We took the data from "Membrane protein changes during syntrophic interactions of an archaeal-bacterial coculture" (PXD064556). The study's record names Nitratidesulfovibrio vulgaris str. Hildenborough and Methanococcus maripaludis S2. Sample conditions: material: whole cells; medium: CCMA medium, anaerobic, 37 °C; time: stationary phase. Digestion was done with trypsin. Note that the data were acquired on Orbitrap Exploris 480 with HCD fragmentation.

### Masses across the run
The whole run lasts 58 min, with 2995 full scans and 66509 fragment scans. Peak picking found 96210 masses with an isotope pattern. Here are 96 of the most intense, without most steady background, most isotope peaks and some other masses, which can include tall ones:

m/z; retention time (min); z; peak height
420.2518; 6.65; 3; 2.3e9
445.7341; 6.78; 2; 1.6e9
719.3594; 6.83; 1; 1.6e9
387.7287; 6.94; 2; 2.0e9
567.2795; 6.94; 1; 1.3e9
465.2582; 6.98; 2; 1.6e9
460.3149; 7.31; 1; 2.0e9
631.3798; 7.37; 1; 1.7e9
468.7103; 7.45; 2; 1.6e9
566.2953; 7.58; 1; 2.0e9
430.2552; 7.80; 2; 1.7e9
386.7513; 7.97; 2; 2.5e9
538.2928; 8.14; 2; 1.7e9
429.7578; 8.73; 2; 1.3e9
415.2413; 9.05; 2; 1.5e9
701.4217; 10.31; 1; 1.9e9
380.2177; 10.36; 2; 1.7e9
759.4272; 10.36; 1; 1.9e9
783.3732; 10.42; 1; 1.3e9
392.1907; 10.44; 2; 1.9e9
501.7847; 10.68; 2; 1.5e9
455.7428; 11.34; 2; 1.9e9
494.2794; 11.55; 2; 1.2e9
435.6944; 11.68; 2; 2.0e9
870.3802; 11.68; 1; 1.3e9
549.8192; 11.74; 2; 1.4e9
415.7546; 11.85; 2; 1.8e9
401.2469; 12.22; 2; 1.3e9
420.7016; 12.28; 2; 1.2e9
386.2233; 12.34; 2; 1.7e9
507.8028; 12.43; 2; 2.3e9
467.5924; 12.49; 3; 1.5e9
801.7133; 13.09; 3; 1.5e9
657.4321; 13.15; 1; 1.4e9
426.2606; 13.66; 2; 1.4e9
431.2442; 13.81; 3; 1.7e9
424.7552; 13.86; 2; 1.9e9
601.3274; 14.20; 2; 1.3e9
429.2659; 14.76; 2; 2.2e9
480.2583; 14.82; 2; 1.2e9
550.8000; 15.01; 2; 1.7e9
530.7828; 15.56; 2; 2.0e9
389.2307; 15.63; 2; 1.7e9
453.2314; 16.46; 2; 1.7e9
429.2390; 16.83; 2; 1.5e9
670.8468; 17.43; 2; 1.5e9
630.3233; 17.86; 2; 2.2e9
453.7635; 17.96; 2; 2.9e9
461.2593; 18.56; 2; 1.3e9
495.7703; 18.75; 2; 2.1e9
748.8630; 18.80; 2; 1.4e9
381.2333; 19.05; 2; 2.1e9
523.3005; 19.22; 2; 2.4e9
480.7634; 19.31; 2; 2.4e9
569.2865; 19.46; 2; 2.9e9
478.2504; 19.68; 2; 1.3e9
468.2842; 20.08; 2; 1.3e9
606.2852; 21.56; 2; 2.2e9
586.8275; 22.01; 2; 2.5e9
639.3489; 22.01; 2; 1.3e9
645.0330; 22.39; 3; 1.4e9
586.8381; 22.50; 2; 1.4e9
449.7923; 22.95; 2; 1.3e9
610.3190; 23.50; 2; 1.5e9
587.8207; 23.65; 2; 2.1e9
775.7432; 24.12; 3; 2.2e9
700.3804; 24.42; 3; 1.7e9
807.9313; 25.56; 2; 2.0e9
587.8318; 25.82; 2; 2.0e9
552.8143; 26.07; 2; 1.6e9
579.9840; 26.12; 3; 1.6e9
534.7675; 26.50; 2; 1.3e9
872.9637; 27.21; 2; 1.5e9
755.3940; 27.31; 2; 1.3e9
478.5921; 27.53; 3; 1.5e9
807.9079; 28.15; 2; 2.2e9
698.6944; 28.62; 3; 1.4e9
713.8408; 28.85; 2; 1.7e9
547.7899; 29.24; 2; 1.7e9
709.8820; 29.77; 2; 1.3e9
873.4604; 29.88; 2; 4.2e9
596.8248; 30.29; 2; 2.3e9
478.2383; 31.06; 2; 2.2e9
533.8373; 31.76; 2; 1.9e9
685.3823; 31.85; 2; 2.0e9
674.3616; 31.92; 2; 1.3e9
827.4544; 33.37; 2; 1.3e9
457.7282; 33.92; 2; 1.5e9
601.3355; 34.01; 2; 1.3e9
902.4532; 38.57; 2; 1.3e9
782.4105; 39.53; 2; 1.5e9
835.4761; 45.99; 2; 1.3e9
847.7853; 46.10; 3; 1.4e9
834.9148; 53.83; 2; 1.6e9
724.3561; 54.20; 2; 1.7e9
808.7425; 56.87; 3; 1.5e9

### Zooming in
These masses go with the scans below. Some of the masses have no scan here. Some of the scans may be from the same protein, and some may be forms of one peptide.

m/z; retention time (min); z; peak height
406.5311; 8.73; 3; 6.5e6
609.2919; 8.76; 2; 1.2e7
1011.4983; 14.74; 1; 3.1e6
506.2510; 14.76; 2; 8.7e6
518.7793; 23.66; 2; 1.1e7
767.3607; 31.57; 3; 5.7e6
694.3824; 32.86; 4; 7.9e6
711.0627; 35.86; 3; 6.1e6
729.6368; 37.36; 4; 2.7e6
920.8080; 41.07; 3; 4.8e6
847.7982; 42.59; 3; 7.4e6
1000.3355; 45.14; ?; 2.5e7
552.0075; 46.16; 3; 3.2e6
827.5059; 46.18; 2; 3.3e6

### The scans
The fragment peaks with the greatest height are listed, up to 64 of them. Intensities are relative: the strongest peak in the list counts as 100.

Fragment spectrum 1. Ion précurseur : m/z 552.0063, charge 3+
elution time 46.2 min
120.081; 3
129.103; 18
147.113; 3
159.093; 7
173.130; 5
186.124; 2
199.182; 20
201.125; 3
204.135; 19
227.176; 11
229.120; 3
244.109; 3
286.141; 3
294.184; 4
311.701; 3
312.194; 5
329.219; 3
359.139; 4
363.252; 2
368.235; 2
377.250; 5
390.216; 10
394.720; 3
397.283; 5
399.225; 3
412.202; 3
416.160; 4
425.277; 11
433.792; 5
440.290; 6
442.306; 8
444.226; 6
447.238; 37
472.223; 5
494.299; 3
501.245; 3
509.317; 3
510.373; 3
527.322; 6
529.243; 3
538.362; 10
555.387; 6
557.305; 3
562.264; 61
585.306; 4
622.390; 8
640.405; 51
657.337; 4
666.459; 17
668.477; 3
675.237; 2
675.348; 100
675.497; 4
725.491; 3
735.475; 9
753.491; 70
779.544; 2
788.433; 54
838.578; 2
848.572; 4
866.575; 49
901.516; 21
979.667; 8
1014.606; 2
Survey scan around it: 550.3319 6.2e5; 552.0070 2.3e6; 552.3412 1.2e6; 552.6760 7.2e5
Putative peptide: SLKPTLLLILDGWGK
Confidence in the match: 99%
Protein: 2,3-bisphosphoglycerate-independent phosphoglycerate mutase (gpmI, Q72BL6, Nitratidesulfovibrio vulgaris)
Ions assigned: y1-H2O (129.103) | y1 (147.113) | immonium W (159.093) | a2 (173.130) | y2-H2O (186.124) | internal LL-CO (199.182) | b2 (201.125) | y2 (204.135) | internal LL (227.176) | internal LD (229.120) | internal GW (244.109) | internal LDG (286.141) | b6-H2O++ (311.701) | b3-NH3 (312.194) | b3 (329.219) | internal DGW (359.139) | b7++ (377.250) | y3 (390.216) | y7++ (394.720) | internal ILDG (399.225) | internal DGWG (416.160) | b8-NH3++ (425.277) | b8++ (433.792) | internal LKPT (440.290) | y4 (447.238) | internal LDGW (472.223) | b5 (527.322) | b10-NH3++ (538.362) | y5 (562.264) | b6-H2O (622.390) | b6 (640.405) | y6-H2O (657.337) | y6 (675.348) | a7 (725.491) | b7-H2O (735.475) | b7 (753.491) | y7 (788.433) | a8 (838.578) | b8-H2O (848.572) | b8 (866.575) | y8 (901.516) | b9 (979.667) | y9 (1014.606)

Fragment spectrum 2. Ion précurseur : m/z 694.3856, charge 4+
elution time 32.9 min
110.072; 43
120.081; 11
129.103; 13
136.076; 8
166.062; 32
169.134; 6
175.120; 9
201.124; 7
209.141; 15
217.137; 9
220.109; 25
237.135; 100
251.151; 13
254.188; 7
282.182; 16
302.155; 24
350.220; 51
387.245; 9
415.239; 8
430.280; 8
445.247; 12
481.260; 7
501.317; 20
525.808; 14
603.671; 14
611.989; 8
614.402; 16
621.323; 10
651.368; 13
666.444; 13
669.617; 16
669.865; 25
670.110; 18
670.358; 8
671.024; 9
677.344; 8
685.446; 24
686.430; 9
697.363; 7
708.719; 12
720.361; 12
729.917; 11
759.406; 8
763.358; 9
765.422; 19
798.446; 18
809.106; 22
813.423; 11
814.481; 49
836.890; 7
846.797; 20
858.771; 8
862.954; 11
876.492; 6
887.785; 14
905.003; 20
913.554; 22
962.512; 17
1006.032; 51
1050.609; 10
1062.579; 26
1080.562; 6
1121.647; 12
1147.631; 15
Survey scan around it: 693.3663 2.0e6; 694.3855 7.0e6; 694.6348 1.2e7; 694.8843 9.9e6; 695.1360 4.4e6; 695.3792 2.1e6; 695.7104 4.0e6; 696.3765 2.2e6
Putative peptide: VHLMGLLSDGGVHSHIAHVEALALAAR
Confidence in the match: 99%
Protein: 2,3-bisphosphoglycerate-independent phosphoglycerate mutase (gpmI, Q72BL6, Nitratidesulfovibrio vulgaris)
Ions assigned: immonium H (110.072) | y1 (175.120) | internal LS (201.124) | a2 (209.141) | b2 (237.135) | internal HL (251.151) | internal LMG (302.155) | b3 (350.220) | internal LMGL (415.239) | y4 (430.280) | b4 (481.260) | y5 (501.317) | y10++ (525.808) | y18+++ (603.671) | y6 (614.402) | b18+++ (621.323) | b6 (651.368) | y26++++ (669.617) | y26++++ M+1 (669.865) | y26++++ M+2 (670.110) | y26++++ M+3 (670.358) | y20+++ (671.024) | y7 (685.446) | b20+++ (697.363) | y21+++ (708.719) | y14++ (729.917) | y23+++ (765.422) | y15++ (798.446) | y24+++ (809.106) | y8 (814.481) | y25+++ (846.797) | b17++ (862.954) | y17++ (876.492) | y18++ (905.003) | y9 (913.554) | y19++ (962.512) | y20++ (1006.032) | y10 (1050.609) | y21++ (1062.579) | b11 (1080.562) | y11 (1121.647) | y23++ (1147.631)

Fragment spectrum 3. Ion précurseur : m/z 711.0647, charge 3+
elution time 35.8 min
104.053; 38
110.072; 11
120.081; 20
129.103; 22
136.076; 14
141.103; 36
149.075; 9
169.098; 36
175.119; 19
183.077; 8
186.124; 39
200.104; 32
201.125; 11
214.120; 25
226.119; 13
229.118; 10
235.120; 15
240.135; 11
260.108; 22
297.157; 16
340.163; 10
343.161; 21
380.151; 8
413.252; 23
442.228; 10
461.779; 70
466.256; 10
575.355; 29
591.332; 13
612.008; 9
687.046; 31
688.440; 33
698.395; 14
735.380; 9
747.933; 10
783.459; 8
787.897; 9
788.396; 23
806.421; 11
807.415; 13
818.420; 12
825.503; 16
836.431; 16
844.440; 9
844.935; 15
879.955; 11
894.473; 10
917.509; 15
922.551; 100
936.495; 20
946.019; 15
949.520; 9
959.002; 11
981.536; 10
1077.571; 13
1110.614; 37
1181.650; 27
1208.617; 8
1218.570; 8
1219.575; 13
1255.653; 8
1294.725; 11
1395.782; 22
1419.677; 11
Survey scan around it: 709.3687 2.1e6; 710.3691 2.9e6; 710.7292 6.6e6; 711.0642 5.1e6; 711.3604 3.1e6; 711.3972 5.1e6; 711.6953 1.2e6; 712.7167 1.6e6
Putative peptide: APAGPGNAVTLAGMPHLSSLLR isolated at M+1
Confidence in the match: 99%
Protein: 2,3-bisphosphoglycerate-independent phosphoglycerate mutase (gpmI, Q72BL6, Nitratidesulfovibrio vulgaris)
Ions assigned: immonium M (104.053) | immonium H (110.072) | a2 (141.103) | b2 (169.098) | y1 (175.119) | internal VT (201.125) | internal PAG (226.119) | internal PH (235.120) | b3 (240.135) | internal AGM (260.108) | b4 (297.157) | internal PGNA (340.163) | y7++ (413.252) | y8++ (461.779) | y5 (575.355) | y11++ (591.332) | y21+++ (687.046) | y6 (688.440) | y13++ (698.395) | b9 (735.380) | y14++ (747.933) | b10-H2O (818.420) | y7 (825.503) | b10 (836.431) | y18++ (917.509) | y8 (922.551) | y19++ (946.019) | b11 (949.520) | y20++ (981.536) | b13 (1077.571) | y10 (1110.614) | y11 (1181.650) | b14 (1208.617) | y12 (1294.725) | y13 (1395.782)

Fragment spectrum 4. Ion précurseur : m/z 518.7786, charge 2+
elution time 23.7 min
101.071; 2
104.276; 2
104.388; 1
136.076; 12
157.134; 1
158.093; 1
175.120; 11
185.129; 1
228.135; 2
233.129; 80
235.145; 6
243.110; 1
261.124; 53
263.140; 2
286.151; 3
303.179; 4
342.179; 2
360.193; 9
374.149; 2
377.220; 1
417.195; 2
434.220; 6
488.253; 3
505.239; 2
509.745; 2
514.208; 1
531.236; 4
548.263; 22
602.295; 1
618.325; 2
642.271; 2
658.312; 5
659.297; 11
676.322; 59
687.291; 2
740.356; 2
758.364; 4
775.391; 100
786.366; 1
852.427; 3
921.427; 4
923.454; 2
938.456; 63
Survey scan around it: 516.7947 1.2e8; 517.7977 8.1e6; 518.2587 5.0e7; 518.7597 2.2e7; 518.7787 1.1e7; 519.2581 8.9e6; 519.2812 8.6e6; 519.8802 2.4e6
Putative peptide: LASFLESNR
Confidence in the match: 90%
Protein: 2,3-bisphosphoglycerate-independent phosphoglycerate mutase (gpmI, Q72BL6, Nitratidesulfovibrio vulgaris)
Ions assigned: a2 (157.134) | y1-NH3 (158.093) | y1 (175.120) | b2 (185.129) | y4 (505.239) | y5 (618.325) | y7 (852.427) | y8 (923.454)

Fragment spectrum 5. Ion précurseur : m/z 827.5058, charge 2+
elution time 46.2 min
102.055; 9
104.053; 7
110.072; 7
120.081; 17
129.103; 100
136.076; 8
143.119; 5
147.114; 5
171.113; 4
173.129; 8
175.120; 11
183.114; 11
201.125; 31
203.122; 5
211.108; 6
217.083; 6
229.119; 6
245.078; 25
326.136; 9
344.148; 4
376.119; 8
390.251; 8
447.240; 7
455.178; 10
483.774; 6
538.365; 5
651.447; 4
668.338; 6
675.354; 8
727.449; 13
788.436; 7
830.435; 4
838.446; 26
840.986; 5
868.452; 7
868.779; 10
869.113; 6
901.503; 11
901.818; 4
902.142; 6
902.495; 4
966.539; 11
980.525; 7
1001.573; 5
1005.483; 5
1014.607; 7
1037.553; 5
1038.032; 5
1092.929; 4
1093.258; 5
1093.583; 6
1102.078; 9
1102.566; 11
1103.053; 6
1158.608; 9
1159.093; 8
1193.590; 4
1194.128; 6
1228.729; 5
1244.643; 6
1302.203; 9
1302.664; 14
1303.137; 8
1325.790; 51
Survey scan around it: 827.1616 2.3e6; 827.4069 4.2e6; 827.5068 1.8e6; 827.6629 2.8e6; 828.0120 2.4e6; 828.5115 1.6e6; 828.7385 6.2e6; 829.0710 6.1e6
The same neutral mass as scan 1, in a different charge state and at about the same time. The peaks in common include that scan's b2, y1, y4, y6, y7 and y9.
Putative peptide: SLKPTLLLILDGWGK
Confidence in the match: 99%
Protein: 2,3-bisphosphoglycerate-independent phosphoglycerate mutase (gpmI, Q72BL6, Nitratidesulfovibrio vulgaris)
Ions assigned: y1-H2O (129.103) | y1 (147.114) | a2 (173.129) | b2-H2O (183.114) | b2 (201.125) | y4 (447.240) | b10-NH3++ (538.365) | internal PTLLLI (651.447) | y6 (675.354) | y13++ (727.449) | y7 (788.436) | y9 (1014.607) | y11 (1228.729) | y12 (1325.790)
Probably mixed in: EVDEMVDTALEDYDRQVAFLKGIYDSKR (4+, m/z 827.16): y1 (175.120) | b2 (229.119) | b3 (344.148) | y3 (390.251) | y5 (668.338) | y7 (838.446) | y8 (966.539)

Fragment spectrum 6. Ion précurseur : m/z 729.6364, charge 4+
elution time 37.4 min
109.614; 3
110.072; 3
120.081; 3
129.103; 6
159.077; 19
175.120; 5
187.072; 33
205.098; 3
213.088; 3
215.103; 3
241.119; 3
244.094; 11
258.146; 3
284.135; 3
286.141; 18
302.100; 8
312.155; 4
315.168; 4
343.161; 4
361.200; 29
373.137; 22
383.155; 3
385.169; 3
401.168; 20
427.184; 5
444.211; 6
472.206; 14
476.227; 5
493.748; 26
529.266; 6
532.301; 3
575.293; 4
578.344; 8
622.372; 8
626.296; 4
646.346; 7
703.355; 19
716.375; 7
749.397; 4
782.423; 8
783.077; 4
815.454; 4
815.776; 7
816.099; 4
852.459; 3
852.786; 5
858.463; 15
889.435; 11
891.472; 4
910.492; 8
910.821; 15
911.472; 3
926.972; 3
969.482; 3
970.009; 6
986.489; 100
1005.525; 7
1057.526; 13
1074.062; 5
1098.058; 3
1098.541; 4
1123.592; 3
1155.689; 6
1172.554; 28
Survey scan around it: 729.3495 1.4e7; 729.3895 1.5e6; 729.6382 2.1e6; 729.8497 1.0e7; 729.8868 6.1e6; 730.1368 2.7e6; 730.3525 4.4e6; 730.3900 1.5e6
Putative peptide: DAGVEVVVHAFLDGRDTAPTSGVGYVKR
Confidence in the match: 90%
Protein: 2,3-bisphosphoglycerate-independent phosphoglycerate mutase (gpmI, Q72BL6, Nitratidesulfovibrio vulgaris)
Ions assigned: immonium H (110.072) | immonium F (120.081) | a2 (159.077) | y1 (175.120) | b2 (187.072) | b3 (244.094) | a4 (315.168) | b4 (343.161) | a5 (444.211) | b5 (472.206) | y10++ (532.301) | y5 (622.372) | y20+++ (716.375) | y21+++ (749.397) | y15++ (782.423) | y23+++ (815.454) | y24+++ (858.463) | y25+++ (891.472) | y26+++ (910.492) | y26+++ M+1 (910.821) | b18++ (926.972) | y18++ (970.009) | y19++ (1005.525) | y20++ (1074.062) | b22++ (1098.058) | y21++ (1123.592)
Probably mixed in: DAVDAPWGAVDWR (2+, m/z 729.35): b3 (286.141) | y2 (361.200) | b4 (401.168) | y3 (476.227) | y4 (575.293) | y6 (703.355) | y7 (889.435) | y8 (986.489) | y9 (1057.526) | y10 (1172.554)

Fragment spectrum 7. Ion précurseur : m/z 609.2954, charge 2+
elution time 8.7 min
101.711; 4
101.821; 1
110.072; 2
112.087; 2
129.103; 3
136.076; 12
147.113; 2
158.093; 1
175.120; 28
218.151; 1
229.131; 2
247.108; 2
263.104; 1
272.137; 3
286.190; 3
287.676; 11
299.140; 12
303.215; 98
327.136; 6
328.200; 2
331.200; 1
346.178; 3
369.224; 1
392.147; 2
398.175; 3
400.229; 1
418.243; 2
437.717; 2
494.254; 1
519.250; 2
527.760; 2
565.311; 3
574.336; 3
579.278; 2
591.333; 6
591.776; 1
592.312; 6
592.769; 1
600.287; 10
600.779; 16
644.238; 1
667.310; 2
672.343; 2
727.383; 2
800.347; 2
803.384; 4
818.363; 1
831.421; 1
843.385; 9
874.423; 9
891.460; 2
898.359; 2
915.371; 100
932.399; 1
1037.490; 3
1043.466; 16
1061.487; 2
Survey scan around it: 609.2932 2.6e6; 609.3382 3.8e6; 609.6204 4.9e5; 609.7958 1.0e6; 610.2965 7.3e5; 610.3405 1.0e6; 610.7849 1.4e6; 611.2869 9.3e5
Putative peptide: YYAMDRDKR
Confidence in the match: 99%
Protein: 2,3-bisphosphoglycerate-independent phosphoglycerate mutase (gpmI, Q72BL6, Nitratidesulfovibrio vulgaris)
Ions assigned: immonium R-NH3 (112.087) | immonium Y (136.076) | y1-NH3 (158.093) | y1 (175.120) | internal DR (272.137) | y2-NH3 (286.190) | y4++ (287.676) | a2 (299.140) | y2 (303.215) | b2 (327.136) | b3 (398.175) | y3-H2O (400.229) | y3 (418.243) | y7-NH3++ (437.717) | y8-NH3++ (519.250) | y8++ (527.760) | y4 (574.336) | parent-H2O++ (600.287) | parent-NH3++ (600.779) | b5 (644.238) | y5-NH3 (672.343) | b6 (800.347) | y6-NH3 (803.384) | y7-NH3 (874.423) | y7 (891.460) | b7 (915.371) | y8-NH3 (1037.490) | b8 (1043.466)

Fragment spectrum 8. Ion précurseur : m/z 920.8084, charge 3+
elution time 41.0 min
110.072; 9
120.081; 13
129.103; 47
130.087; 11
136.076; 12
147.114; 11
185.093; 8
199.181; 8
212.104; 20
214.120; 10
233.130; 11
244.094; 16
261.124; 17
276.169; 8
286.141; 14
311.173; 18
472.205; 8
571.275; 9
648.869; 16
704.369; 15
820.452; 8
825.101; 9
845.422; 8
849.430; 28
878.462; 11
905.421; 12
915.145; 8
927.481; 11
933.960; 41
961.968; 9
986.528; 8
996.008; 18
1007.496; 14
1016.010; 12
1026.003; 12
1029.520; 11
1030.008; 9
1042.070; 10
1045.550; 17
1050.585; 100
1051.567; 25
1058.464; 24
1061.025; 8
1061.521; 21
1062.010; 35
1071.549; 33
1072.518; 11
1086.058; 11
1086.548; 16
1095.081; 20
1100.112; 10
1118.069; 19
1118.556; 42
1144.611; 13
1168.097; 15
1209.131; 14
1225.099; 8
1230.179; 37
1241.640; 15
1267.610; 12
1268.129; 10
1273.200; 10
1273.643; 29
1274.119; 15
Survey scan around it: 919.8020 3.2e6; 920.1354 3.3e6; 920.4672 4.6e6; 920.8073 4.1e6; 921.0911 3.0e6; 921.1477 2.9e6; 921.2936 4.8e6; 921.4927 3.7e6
Putative peptide: DAGVEVVVHAFLDGRDTAPTSGVGYVK isolated at M+1
Confidence in the match: 90%
Protein: 2,3-bisphosphoglycerate-independent phosphoglycerate mutase (gpmI, Q72BL6, Nitratidesulfovibrio vulgaris)
Ions assigned: immonium H (110.072) | immonium F (120.081) | y1-H2O (129.103) | y1-NH3 (130.087) | immonium Y (136.076) | y1 (147.114) | internal GVG (214.120) | b3 (244.094) | internal GVE (286.141) | b5 (472.205) | b6 (571.275) | y14++ (704.369) | y18++ (927.481) | y19++ (996.008) | y20++ (1045.550) | b21-NH3++ (1061.025) | b21-NH3++ M+1 (1061.521) | y21++ (1095.081) | y22++ (1144.611) | y23++ (1209.131)

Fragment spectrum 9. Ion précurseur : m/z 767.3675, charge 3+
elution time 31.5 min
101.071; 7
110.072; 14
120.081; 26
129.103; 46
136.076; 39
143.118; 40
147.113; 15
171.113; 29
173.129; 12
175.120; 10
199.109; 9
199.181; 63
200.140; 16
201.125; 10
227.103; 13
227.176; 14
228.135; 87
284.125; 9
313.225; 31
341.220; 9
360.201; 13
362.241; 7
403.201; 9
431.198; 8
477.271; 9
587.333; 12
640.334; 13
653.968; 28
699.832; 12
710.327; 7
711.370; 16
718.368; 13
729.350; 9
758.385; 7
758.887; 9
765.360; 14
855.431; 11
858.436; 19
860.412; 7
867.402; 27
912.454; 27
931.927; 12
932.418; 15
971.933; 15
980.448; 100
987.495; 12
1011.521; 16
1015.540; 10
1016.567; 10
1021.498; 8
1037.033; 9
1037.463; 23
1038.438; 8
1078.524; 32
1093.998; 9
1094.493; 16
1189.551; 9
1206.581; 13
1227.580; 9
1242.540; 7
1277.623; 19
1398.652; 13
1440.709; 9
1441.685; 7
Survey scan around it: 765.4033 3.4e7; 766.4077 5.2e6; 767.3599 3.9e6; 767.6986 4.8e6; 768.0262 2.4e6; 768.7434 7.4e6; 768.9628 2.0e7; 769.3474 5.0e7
Putative peptide: AVGLPEGFMGNSEVGHMNIGAGR
Confidence in the match: 90%
Protein: 2,3-bisphosphoglycerate-independent phosphoglycerate mutase (gpmI, Q72BL6, Nitratidesulfovibrio vulgaris)
Ions assigned: immonium H (110.072) | immonium F (120.081) | a2 (143.118) | b2 (171.113) | y1 (175.120) | internal PE-CO (199.109) | a3 (200.140) | internal PE (227.103) | b3 (228.135) | internal PEG (284.125) | a4 (313.225) | b4 (341.220) | y4 (360.201) | internal PEGF (431.198) | y6 (587.333) | y14++ (699.832) | y7 (718.368) | y15++ (765.360) | y8 (855.431) | y17++ (867.402) | y9 (912.454) | y18++ (931.927) | y19-NH3++ (971.933) | y19++ (980.448) | y10 (1011.521) | y12 (1227.580) | y14 (1398.652)

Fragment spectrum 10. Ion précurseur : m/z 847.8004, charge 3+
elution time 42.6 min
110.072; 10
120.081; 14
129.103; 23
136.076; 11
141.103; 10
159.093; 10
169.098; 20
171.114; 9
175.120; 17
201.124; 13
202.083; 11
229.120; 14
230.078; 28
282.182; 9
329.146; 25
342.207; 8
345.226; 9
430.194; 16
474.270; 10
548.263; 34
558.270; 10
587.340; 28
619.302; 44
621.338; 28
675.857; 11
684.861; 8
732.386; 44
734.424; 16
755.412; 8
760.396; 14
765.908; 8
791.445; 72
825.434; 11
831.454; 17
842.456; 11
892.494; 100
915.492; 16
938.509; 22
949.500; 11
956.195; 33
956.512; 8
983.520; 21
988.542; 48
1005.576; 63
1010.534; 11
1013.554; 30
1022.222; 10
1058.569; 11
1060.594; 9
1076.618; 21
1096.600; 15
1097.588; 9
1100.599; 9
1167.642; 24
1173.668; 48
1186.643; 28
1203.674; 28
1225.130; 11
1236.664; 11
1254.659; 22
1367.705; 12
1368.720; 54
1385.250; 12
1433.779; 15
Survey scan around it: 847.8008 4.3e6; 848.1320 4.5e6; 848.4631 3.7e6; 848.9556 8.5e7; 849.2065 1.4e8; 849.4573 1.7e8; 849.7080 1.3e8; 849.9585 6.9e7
Putative peptide: IDIAVERGELASNPALTGLFEAVR
Confidence in the match: 99%
Protein: 2,3-bisphosphoglycerate-independent phosphoglycerate mutase (gpmI, Q72BL6, Nitratidesulfovibrio vulgaris)
Ions assigned: immonium F (120.081) | internal PA-CO (141.103) | internal PA (169.098) | internal AV (171.114) | y1 (175.120) | a2 (201.124) | internal SN (202.083) | b2 (229.120) | internal PAL (282.182) | b3 (342.207) | y3 (345.226) | y4 (474.270) | y11++ (587.340) | y5 (621.338) | b13-H2O++ (675.857) | b13++ (684.861) | y6 (734.424) | b15-NH3++ (760.396) | y7 (791.445) | y8 (892.494) | b9 (983.520) | y9-NH3 (988.542) | y9 (1005.576) | y10 (1076.618) | b10 (1096.600) | y21++ (1100.599) | b11 (1167.642) | y11 (1173.668) | b12-H2O (1236.664) | b13 (1368.720)

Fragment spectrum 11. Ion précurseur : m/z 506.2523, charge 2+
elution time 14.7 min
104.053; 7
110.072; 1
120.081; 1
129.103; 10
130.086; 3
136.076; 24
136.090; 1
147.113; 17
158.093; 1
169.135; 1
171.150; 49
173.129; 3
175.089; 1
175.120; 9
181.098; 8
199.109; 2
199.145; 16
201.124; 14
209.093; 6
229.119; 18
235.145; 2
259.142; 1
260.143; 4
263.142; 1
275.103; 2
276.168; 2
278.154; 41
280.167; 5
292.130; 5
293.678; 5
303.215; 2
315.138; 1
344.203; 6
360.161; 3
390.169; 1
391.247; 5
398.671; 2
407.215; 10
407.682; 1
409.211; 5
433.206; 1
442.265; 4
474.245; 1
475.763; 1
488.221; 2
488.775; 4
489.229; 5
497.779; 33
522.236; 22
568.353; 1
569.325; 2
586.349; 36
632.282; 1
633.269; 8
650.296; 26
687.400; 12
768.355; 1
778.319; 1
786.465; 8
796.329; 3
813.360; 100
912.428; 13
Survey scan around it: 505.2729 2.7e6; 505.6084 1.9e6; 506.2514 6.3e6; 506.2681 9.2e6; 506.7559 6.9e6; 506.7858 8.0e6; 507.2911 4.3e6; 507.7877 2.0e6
Putative peptide: VVYQDMTR
Confidence in the match: 99%
Protein: 2,3-bisphosphoglycerate-independent phosphoglycerate mutase (gpmI, Q72BL6, Nitratidesulfovibrio vulgaris)
Ions assigned: immonium M (104.053) | immonium Y (136.076) | y1-NH3 (158.093) | a2 (171.150) | y1 (175.120) | b2 (199.145) | internal VY-CO (235.145) | y2-NH3 (259.142) | internal VY (263.142) | y2 (276.168) | internal YQ (292.130) | y6-NH3++ (398.671) | y4 (522.236) | y5-H2O (632.282) | y5-NH3 (633.269) | y5 (650.296) | y6-NH3 (796.329) | y6 (813.360) | y7 (912.428)

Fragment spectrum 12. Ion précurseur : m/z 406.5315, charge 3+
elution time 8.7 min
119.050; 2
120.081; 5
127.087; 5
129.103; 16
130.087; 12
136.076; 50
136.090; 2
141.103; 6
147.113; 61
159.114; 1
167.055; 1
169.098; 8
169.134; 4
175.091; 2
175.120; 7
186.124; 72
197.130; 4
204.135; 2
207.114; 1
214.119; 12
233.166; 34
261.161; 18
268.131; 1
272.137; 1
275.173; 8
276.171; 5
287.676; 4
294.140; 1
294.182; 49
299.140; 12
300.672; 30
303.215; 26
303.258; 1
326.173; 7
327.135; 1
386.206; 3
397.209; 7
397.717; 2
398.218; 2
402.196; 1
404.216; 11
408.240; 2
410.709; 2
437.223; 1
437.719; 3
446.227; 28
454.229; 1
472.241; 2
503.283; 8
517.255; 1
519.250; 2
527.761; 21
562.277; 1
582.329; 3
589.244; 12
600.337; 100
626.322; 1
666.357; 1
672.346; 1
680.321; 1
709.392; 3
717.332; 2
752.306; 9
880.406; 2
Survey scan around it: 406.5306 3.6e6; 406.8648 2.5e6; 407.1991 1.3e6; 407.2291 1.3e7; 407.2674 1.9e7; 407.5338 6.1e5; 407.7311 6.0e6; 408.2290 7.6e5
Same neutral mass as scan 7, at another charge and at about the same time. Shared peaks include scan 7's b2, y1, y2, y4++ and y8++.
Putative peptide: YYAMDRDKR
Confidence in the match: 99%
Protein: 2,3-bisphosphoglycerate-independent phosphoglycerate mutase (gpmI, Q72BL6, Nitratidesulfovibrio vulgaris)
Ions assigned: immonium Y (136.076) | y1 (175.120) | y4++ (287.676) | a2 (299.140) | y2 (303.215) | b2 (327.135) | y6-NH3++ (402.196) | y6++ (410.709) | y7-H2O++ (437.223) | y7-NH3++ (437.719) | y7++ (446.227) | y8-NH3++ (519.250) | y8++ (527.761) | y5-NH3 (672.346)
Probably mixed in: NVPVEAGK (2+, m/z 407.23): y1 (147.113) | y2 (204.135) | b2 (214.119) | y3 (275.173) | y4 (404.216) | y5 (503.283) | y6 (600.337)

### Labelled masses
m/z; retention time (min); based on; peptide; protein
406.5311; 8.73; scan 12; YYAMDRDKR; gpmI
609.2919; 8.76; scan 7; YYAMDRDKR; gpmI
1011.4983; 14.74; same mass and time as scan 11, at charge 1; VVYQDMTR; gpmI
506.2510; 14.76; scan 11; VVYQDMTR; gpmI
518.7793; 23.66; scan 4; LASFLESNR; gpmI
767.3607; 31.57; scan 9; AVGLPEGFMGNSEVGHMNIGAGR; gpmI
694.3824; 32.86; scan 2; VHLMGLLSDGGVHSHIAHVEALALAAR; gpmI
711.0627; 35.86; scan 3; APAGPGNAVTLAGMPHLSSLLR isolated at M+1; gpmI
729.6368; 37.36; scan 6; DAGVEVVVHAFLDGRDTAPTSGVGYVKR; gpmI
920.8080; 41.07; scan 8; DAGVEVVVHAFLDGRDTAPTSGVGYVK isolated at M+1; gpmI
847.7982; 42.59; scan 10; IDIAVERGELASNPALTGLFEAVR; gpmI
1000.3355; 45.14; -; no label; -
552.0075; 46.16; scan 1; SLKPTLLLILDGWGK; gpmI
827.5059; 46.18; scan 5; SLKPTLLLILDGWGK; gpmI

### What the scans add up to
- Scans 1, 2, 3, 4, 5, 6, 7, 8, 9, 10, 11 and 12: 10 peptides of 2,3-bisphosphoglycerate-independent phosphoglycerate mutase (gpmI, Q72BL6, Nitratidesulfovibrio vulgaris). These scans cover residues 2-38, 51-105, 111-174 and 185-193 of its 511 residues.